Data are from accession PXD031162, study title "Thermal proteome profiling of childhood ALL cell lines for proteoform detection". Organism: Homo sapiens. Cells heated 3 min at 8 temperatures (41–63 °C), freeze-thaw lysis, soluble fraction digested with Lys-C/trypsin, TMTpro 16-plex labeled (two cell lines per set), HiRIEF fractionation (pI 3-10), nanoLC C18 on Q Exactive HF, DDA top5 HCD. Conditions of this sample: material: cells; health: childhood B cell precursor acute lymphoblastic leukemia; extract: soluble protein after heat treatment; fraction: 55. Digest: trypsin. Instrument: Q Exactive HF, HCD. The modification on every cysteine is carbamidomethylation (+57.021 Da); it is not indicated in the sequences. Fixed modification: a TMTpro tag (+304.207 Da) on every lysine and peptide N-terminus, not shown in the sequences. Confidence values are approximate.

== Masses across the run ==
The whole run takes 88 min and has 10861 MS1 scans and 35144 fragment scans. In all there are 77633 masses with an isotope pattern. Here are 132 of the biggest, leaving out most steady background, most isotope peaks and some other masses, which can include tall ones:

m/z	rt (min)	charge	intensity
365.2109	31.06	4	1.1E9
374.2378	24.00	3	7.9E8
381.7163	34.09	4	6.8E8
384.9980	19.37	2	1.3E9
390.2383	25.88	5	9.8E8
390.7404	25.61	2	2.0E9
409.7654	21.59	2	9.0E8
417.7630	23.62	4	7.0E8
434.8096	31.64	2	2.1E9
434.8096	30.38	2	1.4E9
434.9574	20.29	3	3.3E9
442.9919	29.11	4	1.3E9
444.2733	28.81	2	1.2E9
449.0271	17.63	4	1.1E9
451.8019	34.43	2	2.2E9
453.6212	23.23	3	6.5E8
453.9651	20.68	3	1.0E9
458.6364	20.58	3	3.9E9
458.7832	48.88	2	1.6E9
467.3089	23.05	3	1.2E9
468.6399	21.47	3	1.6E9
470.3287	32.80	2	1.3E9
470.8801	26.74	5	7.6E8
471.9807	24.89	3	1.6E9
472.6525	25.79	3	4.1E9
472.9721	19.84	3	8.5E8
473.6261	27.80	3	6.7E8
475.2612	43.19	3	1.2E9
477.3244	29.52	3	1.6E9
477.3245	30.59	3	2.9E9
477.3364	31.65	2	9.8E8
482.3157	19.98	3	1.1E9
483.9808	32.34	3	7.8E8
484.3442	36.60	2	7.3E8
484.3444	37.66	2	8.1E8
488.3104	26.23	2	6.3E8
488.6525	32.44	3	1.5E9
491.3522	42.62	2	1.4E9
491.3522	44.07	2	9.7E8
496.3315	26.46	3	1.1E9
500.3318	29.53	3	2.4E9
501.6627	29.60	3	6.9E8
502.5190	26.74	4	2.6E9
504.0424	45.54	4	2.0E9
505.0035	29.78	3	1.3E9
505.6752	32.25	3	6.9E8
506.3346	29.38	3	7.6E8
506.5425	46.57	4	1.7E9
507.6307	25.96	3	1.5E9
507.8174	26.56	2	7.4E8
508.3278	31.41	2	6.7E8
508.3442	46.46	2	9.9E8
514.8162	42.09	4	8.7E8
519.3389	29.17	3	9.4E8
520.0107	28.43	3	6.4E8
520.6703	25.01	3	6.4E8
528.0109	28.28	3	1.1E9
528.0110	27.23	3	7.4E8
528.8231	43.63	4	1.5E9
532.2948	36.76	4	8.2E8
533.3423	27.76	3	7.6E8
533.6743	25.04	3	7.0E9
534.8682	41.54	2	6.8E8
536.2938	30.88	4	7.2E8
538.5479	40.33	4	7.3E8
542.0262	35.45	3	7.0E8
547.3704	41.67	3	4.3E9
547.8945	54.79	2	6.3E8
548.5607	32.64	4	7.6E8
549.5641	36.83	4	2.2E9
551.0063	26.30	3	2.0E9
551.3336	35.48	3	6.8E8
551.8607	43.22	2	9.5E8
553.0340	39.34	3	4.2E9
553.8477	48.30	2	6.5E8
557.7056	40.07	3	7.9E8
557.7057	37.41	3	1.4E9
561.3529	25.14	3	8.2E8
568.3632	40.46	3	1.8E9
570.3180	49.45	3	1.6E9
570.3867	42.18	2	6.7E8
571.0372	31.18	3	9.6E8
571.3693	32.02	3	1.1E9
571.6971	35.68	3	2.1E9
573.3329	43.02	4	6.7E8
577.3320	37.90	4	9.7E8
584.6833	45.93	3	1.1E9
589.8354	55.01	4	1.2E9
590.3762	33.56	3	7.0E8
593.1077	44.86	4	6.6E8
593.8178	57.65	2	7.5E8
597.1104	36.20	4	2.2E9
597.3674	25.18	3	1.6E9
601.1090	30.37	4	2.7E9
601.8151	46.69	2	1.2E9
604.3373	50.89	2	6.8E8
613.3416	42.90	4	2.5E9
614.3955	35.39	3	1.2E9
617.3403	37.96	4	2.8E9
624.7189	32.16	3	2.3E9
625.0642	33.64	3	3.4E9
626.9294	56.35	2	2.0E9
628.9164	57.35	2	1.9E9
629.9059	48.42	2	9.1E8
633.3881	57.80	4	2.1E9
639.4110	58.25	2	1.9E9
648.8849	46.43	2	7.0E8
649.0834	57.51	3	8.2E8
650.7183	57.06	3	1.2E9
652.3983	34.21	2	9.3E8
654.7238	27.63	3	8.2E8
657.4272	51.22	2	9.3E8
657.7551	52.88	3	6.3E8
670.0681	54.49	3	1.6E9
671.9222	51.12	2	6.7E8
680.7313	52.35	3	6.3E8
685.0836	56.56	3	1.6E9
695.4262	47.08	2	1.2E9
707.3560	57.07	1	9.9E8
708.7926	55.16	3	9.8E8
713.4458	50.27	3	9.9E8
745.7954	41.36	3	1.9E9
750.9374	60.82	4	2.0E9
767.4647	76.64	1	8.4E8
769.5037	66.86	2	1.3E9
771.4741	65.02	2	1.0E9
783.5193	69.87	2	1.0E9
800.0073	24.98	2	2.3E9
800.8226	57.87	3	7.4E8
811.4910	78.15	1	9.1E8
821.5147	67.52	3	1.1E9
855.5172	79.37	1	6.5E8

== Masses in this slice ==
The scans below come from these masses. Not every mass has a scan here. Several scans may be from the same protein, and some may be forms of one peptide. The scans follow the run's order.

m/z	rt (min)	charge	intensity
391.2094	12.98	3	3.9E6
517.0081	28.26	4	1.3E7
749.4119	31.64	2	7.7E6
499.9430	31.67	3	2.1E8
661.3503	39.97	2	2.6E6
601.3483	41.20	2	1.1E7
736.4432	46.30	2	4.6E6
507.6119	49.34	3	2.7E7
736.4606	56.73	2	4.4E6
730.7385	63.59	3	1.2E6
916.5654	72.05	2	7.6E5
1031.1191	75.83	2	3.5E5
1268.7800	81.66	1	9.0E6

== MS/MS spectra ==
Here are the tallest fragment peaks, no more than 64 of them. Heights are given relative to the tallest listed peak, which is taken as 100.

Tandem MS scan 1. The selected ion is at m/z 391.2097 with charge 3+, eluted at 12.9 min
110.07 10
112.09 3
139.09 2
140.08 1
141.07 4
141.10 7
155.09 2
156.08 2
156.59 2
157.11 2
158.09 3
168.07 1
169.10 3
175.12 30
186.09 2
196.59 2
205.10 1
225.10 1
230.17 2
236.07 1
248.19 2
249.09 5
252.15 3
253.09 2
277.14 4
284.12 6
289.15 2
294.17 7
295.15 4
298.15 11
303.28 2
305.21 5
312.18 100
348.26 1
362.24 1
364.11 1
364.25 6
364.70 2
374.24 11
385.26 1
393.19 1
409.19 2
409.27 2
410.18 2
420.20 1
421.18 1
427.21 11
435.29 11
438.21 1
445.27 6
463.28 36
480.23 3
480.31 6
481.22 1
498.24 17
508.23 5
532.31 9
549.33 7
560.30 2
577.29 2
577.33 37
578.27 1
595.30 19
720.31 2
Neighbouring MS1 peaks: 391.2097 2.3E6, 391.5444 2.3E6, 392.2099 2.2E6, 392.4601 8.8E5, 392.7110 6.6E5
Putative peptide: SANPADHR (firm, 99%)
Peak assignments:
312.18 → y2
577.33 → b3
463.28 → b2
175.12 → y1
595.30 → y5
498.24 → y4
298.15 → y5²⁺
427.21 → y3
435.29 → a2
110.07 → H immonium
141.10 → internal-PA-CO
549.33 → a3
294.17 → y2-H2O
445.27 → b2-H2O
364.25 → a1
284.12 → internal-PAD
305.21 → tag ion
295.15 → y2-NH3
158.09 → y1-NH3
169.10 → internal-PA
480.23 → y4-H2O
112.09 → R-NH3 immonium
253.09 → internal-DH
289.15 → y5-H2O²⁺
186.09 → internal-AN
577.29 → y5-H2O
157.11 → y1-H2O
156.59 → y2²⁺
409.19 → y3-H2O
560.30 → b3-NH3
410.18 → y3-NH3
421.18 → internal-PADH
578.27 → y5-NH3
225.10 → internal-DH-CO
481.22 → y4-NH3

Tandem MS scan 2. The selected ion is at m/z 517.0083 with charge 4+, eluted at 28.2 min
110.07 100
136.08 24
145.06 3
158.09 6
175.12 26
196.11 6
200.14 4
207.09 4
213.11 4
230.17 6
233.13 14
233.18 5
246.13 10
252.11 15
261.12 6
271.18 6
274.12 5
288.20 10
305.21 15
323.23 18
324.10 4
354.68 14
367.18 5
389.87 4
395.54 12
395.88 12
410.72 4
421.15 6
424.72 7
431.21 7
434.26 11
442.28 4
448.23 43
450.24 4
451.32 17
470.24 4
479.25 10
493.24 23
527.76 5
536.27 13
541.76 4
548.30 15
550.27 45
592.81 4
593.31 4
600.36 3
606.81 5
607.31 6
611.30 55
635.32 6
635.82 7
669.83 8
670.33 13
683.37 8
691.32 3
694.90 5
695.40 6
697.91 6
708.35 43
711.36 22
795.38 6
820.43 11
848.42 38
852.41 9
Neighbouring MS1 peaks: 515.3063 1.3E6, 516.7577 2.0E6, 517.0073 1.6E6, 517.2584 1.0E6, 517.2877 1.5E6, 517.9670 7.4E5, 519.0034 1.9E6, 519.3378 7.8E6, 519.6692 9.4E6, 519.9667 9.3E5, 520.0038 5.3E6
Putative peptide: ENYHHNIGSPYCLR via the M+1 peak (firm, 99%)
Peak assignments:
110.07 → H immonium
611.30 → y4
550.27 → b6²⁺
448.23 → y3
708.35 → y5
848.42 → b4
175.12 → y1
136.08 → Y immonium
493.24 → b5²⁺
711.36 → b3
548.30 → b2
252.11 → internal-HN
305.21 → tag ion
354.68 → y5²⁺
233.13 → internal-PY-CO
670.33 → b9-H2O²⁺ iso1
434.26 → b1
820.43 → a4
288.20 → y2
246.13 → internal-CL-CO
852.41 → y7
669.83 → b9-H2O²⁺
683.37 → a3
431.21 → y3-NH3
424.72 → b4²⁺
635.82 → b8²⁺ iso1
261.12 → internal-PY
795.38 → y6
635.32 → b8²⁺
607.31 → b7²⁺ iso1
158.09 → y1-NH3
271.18 → y2-NH3
421.15 → internal-PYC
367.18 → b6³⁺
606.81 → b7²⁺
274.12 → internal-CL
541.76 → b6-NH3²⁺
324.10 → internal-YC
145.06 → internal-GS
691.32 → y5-NH3

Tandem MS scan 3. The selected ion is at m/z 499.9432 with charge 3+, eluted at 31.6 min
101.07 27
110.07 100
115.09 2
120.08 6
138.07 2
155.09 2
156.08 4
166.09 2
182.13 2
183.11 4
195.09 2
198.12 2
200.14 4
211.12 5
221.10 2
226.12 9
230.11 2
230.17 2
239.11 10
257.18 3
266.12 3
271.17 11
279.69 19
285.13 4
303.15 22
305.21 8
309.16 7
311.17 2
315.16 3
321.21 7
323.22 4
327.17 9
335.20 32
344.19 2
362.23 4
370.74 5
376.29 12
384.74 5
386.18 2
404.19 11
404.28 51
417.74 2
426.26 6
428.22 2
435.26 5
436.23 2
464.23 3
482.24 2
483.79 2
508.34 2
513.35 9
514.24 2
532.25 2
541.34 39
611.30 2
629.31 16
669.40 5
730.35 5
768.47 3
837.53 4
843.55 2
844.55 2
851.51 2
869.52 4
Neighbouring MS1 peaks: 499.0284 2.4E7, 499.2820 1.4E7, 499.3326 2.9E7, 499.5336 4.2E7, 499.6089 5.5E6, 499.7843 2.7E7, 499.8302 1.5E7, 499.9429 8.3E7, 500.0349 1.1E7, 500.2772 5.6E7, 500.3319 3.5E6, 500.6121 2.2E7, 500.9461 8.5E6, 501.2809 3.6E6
Putative peptide: VHQVTPQTHF (firm, 99%)
Peak assignments:
110.07 → H immonium
404.28 → b1
541.34 → b2
335.20 → b3²⁺
101.07 → Q immonium
303.15 → y2
629.31 → y5
376.29 → a1
271.17 → b2²⁺
404.19 → y3
239.11 → internal-TH
226.12 → internal-PQ
327.17 → internal-TPQ
513.35 → a2
305.21 → tag ion
309.16 → internal-TPQ-H2O
426.26 → b5-H2O²⁺
120.08 → F immonium
669.40 → b3
384.74 → b4²⁺
730.35 → y6
435.26 → b5²⁺
211.12 → internal-TH-CO
285.13 → y2-H2O
869.52 → b5
464.23 → internal-PQTH
768.47 → b4
266.12 → internal-HQ
315.16 → y5²⁺
386.18 → y3-H2O
198.12 → internal-PQ-CO
611.30 → y5-H2O
532.25 → y4
514.24 → y4-H2O
230.11 → internal-QT
483.79 → b6²⁺
428.22 → internal-TPQT
851.51 → b5-H2O
166.09 → y1
221.10 → internal-TH-H2O

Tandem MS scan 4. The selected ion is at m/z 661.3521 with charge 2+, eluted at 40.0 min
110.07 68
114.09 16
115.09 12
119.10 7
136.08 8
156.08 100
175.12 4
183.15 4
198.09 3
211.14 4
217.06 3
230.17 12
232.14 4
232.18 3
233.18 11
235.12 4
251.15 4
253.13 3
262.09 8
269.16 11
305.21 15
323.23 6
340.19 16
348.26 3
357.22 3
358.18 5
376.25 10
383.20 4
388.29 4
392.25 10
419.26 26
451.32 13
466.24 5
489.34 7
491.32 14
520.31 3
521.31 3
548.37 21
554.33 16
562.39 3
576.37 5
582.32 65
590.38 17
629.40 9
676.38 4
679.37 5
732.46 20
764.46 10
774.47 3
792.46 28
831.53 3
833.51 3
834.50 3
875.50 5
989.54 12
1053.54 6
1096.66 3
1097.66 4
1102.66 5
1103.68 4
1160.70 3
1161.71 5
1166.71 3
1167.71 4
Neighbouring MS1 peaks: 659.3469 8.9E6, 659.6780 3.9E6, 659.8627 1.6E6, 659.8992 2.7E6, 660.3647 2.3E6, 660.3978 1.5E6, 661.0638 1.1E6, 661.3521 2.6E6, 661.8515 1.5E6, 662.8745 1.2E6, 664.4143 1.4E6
Putative peptide: NYPIM(+15.99)NLH (firm, 99%)
Peak assignments:
156.08 → y1
110.07 → H immonium
582.32 → b2
792.46 → b4
419.26 → b1
554.33 → a2
305.21 → tag ion
989.54 → b6-CH4SO
269.16 → y2
764.46 → a4
136.08 → Y immonium
262.09 → internal-M(+15.99)N
1053.54 → b6
679.37 → b3
466.24 → y4-CH4SO
358.18 → internal-PIM(+15.99)
875.50 → b5-CH4SO
676.38 → y6-CH4SO
383.20 → y3
211.14 → internal-PI
183.15 → internal-PI-CO
251.15 → y2-H2O

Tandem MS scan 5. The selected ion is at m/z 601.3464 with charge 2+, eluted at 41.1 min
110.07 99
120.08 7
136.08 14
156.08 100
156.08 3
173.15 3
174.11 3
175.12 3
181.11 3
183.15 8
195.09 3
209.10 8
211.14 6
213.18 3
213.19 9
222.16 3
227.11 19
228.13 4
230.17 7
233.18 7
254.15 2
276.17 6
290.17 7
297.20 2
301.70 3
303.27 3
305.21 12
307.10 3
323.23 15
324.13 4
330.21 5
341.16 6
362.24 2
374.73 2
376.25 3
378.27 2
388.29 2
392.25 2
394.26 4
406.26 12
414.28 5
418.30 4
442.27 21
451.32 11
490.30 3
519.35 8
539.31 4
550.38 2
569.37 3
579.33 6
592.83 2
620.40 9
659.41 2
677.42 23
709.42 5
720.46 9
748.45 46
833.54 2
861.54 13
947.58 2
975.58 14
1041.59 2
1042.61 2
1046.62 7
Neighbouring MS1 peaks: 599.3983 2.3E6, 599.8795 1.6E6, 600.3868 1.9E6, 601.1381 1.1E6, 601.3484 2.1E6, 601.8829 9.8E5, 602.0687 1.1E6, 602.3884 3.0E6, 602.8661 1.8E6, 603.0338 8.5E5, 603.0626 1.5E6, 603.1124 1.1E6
Putative peptide: TLTGALNAH (firm, 99%)
Peak assignments:
156.08 → y1
110.07 → H immonium
748.45 → b5
677.42 → b4
227.11 → y2
975.58 → b7
861.54 → b6
305.21 → tag ion
406.26 → b1
620.40 → b3
720.46 → a5
519.35 → b2
209.10 → y2-H2O
1046.62 → b8
341.16 → y3
324.13 → y3-NH3
228.13 → internal-LN
592.83 → prec-NH3²⁺
659.41 → b4-H2O
833.54 → a6
947.58 → a7
378.27 → a1

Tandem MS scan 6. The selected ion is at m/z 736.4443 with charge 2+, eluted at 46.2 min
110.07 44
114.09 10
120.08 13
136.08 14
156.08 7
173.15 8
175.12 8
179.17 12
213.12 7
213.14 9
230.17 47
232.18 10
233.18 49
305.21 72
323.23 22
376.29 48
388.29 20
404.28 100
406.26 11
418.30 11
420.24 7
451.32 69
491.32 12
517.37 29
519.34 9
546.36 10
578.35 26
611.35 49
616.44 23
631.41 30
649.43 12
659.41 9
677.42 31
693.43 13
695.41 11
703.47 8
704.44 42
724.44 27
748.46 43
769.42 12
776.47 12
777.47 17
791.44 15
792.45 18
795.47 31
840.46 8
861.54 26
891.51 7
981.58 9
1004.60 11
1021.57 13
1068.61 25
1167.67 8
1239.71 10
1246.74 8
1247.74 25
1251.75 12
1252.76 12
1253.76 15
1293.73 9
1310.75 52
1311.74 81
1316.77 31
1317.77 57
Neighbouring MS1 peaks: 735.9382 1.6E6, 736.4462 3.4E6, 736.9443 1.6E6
Putative peptide: VSSVALCK (firm, 99%)
Peak assignments:
404.28 → b1
305.21 → tag ion
451.32 → y1
611.35 → y2
376.29 → a1
748.46 → b5
795.47 → y4
677.42 → b4
724.44 → y3
861.54 → b6
578.35 → b3
1068.61 → y7
1021.57 → b7
491.32 → b2
649.43 → a4
659.41 → b4-H2O
981.58 → y6

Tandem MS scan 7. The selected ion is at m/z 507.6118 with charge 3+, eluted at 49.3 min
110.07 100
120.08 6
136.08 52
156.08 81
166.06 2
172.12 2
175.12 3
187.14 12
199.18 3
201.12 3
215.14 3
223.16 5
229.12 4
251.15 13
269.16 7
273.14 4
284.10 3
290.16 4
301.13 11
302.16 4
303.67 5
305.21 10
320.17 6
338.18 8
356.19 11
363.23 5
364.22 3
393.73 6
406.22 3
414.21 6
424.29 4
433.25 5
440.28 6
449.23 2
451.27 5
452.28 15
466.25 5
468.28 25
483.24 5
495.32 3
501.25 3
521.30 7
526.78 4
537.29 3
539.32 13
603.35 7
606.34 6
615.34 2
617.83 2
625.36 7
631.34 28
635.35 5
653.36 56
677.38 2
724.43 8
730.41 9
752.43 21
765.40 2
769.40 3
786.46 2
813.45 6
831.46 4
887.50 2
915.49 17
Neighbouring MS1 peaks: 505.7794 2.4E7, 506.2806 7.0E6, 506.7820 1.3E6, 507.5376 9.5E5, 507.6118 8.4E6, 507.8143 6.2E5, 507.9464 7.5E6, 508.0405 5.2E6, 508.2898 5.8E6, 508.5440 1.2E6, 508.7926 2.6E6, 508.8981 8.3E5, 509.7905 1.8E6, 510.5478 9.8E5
Putative peptide: FSNVYHLSIH (firm, 99%)
Peak assignments:
110.07 → H immonium
156.08 → y1
653.36 → b3
136.08 → Y immonium
752.43 → b4
915.49 → b5
452.28 → b1
539.32 → b2
251.15 → y2-H2O
356.19 → y3
301.13 → internal-YH
305.21 → tag ion
724.43 → a4
338.18 → y3-H2O
521.30 → b2-H2O
625.36 → a3
269.16 → y2
120.08 → F immonium
606.34 → y5
414.21 → internal-YHL
303.67 → y5²⁺
635.35 → b3-H2O
451.27 → y4-H2O
526.78 → b6²⁺
290.16 → y7³⁺
424.29 → a1
273.14 → internal-YH-CO
501.25 → internal-YHLS
769.40 → y6
201.12 → internal-LS
617.83 → b8-H2O²⁺
887.50 → a5

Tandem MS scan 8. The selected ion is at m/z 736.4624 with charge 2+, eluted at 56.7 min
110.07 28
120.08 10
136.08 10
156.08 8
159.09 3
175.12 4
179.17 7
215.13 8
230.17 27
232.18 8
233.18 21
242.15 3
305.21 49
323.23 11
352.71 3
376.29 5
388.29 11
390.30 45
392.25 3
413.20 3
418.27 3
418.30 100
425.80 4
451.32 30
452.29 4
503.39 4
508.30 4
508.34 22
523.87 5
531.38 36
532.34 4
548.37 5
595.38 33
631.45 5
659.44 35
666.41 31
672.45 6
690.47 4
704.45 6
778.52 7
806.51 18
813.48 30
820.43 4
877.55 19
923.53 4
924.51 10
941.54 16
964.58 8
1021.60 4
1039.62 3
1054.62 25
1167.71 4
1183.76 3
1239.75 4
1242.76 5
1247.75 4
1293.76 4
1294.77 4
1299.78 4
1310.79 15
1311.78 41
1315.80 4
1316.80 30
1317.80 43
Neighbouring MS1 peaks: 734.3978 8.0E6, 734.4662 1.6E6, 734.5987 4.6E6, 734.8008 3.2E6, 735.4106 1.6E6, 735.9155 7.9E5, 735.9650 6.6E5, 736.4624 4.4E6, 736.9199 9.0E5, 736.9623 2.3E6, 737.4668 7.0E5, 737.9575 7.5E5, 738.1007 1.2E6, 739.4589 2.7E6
Putative peptide: IIQFASGK (firm, 99%)
Peak assignments:
418.30 → b1
305.21 → tag ion
390.30 → a1
531.38 → b2
659.44 → b3
595.38 → y3
666.41 → y4
451.32 → y1
813.48 → y5
1054.62 → y7
508.34 → y2
877.55 → b5
806.51 → b4
941.54 → y6
120.08 → F immonium
924.51 → y6-NH3
964.58 → b6
778.52 → a4
631.45 → a3
923.53 → y6-H2O
1021.60 → b7
503.39 → a2
242.15 → internal-IQ

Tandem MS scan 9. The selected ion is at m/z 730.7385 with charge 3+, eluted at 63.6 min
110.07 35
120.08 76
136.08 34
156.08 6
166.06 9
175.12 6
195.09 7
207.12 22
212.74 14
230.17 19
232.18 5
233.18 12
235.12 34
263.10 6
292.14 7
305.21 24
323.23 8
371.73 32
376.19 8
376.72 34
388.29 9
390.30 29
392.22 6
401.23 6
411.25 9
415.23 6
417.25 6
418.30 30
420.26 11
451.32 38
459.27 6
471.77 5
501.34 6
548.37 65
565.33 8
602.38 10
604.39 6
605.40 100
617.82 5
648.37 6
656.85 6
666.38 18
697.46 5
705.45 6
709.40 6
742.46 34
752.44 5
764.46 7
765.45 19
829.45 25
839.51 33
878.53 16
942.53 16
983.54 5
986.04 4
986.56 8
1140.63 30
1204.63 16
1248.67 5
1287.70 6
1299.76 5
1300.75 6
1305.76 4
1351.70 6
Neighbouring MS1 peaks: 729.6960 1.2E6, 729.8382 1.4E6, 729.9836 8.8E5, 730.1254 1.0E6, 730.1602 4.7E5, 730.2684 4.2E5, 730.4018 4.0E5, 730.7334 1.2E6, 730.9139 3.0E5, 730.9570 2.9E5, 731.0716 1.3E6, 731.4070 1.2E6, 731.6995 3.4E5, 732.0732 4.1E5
Putative peptide: IM(+15.99)TYLFDFPHGPK (firm, 99%)
Peak assignments:
605.40 → y3
120.08 → F immonium
548.37 → y2
451.32 → y1
110.07 → H immonium
136.08 → Y immonium
235.12 → internal-PH
742.46 → y4
839.51 → y5
371.73 → y4²⁺
1140.63 → b7-CH4SO
418.30 → b1
390.30 → a1
829.45 → b4
305.21 → tag ion
207.12 → internal-PH-CO
765.45 → b4-CH4SO
666.38 → b3
942.53 → b5
878.53 → b5-CH4SO
1204.63 → b7
420.26 → y5²⁺
602.38 → b3-CH4SO
565.33 → b2
376.19 → internal-LFD
292.14 → internal-PHG
195.09 → internal-HG
709.40 → prec-CH4SO³⁺
263.10 → internal-FD
1287.70 → b8-CH4SO
501.34 → b2-CH4SO
648.37 → b3-H2O
1351.70 → b8
1248.67 → y8

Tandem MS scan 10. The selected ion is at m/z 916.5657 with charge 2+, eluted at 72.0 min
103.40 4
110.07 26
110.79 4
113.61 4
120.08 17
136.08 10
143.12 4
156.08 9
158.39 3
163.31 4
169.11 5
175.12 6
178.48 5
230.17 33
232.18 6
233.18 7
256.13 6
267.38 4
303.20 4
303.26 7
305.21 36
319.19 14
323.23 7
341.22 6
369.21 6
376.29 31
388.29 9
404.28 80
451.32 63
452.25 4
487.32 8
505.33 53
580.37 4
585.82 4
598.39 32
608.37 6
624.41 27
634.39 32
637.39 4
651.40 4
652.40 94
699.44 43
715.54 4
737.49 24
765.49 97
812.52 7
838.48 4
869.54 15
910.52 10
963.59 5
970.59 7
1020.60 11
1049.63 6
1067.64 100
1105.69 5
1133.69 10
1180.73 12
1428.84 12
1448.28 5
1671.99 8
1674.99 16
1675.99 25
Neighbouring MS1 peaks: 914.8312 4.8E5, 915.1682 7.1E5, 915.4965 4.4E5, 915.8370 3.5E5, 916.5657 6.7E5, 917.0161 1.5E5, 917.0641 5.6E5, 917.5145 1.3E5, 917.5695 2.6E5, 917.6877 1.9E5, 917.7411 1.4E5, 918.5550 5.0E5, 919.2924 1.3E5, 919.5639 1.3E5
Putative peptide: VTFLPTGITFK (firm, 99%)
Peak assignments:
1067.64 → y7
765.49 → b4
652.40 → b3
404.28 → b1
451.32 → y1
505.33 → b2
699.44 → y3
305.21 → tag ion
598.39 → y2
634.39 → b3-H2O
376.29 → a1
624.41 → a3
737.49 → a4
120.08 → F immonium
869.54 → y5
1428.84 → y10
1180.73 → y8
1020.60 → b7
1133.69 → b8
487.32 → b2-H2O
812.52 → y4
970.59 → y6
256.13 → internal-PTG
369.21 → internal-LPTG
1049.63 → y7-H2O
963.59 → b6
1105.69 → a8

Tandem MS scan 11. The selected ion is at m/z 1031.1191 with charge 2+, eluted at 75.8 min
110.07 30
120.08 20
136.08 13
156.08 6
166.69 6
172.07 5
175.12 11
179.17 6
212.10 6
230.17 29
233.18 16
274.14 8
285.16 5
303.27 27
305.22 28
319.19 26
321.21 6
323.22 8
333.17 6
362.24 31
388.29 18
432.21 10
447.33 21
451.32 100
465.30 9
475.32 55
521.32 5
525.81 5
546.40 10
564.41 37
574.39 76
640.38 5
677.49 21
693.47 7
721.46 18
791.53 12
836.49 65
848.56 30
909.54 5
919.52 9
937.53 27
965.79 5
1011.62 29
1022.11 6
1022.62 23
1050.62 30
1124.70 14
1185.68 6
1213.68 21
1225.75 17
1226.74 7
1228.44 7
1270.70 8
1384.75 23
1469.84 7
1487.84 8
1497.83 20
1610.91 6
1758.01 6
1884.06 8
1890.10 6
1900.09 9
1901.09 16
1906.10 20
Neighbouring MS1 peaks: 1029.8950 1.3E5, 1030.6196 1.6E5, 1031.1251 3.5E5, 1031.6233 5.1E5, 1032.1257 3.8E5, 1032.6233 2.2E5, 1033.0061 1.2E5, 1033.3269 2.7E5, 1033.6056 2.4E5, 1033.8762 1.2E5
Putative peptide: GLVFDTLYGNLLK (firm, 99%)
Peak assignments:
451.32 → y1
574.39 → b3
836.49 → b5
475.32 → b2
564.41 → y2
362.24 → b1
848.56 → y5
1050.62 → b7
1011.62 → y6
305.22 → tag ion
937.53 → b6
1384.75 → b10
1022.62 → a7
677.49 → y3
1213.68 → b8
447.33 → a2
120.08 → F immonium
1497.83 → b11
721.46 → b4
1225.75 → y8
1124.70 → y7
136.08 → Y immonium
791.53 → y4
546.40 → a3
919.52 → b6-H2O
1270.70 → b9
1487.84 → y10
1469.84 → y10-H2O
693.47 → a4
1610.91 → b12
1185.68 → a8
1022.11 → prec-H2O²⁺
285.16 → internal-GNL
909.54 → a6
172.07 → internal-GN

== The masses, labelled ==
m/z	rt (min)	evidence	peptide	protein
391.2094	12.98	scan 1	SANPADHR	PITHD1
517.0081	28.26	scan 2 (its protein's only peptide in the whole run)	ENYHHNIGSPYCLR via the M+1 peak	WDR11 (rests on one peptide)
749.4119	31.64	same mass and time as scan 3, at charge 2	VHQVTPQTHF	PITHD1
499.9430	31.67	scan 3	VHQVTPQTHF	PITHD1
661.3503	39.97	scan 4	NYPIM(+15.99)NLH	PCYT2
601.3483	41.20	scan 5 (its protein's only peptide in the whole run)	TLTGALNAH	WDR11 (rests on one peptide)
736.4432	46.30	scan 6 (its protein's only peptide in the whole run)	VSSVALCK	IPO9 (rests on one peptide)
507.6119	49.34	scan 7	FSNVYHLSIH	PITHD1
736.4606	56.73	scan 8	IIQFASGK	PCYT2
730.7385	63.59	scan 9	IM(+15.99)TYLFDFPHGPK	NT5C2
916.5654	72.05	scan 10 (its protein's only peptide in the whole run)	VTFLPTGITFK	F11R (rests on one peptide)
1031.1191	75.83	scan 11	GLVFDTLYGNLLK	NT5C2
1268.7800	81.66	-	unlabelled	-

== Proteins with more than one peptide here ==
- Scans 1, 3 and 7: 3 peptides of PITH domain-containing protein 1 (PITHD1, Q9GZP4). These scans cover residues 146-155 and 192-209 of its 211 residues.
- Scans 2 and 5: 2 peptides of WD repeat-containing protein 11 (WDR11, Q9BZH6). These scans cover residues 14-22 and 72-85 of its 1224 residues.
- Scans 4 and 8: 2 peptides of Ethanolamine-phosphate cytidylyltransferase (PCYT2, Q99447). These scans cover residues 200-207 and 262-269 of its 389 residues.
- Scans 9 and 11: 2 peptides of Cytosolic purine 5'-nucleotidase (NT5C2, P49902). These scans cover residues 99-111 and 259-271 of its 561 residues.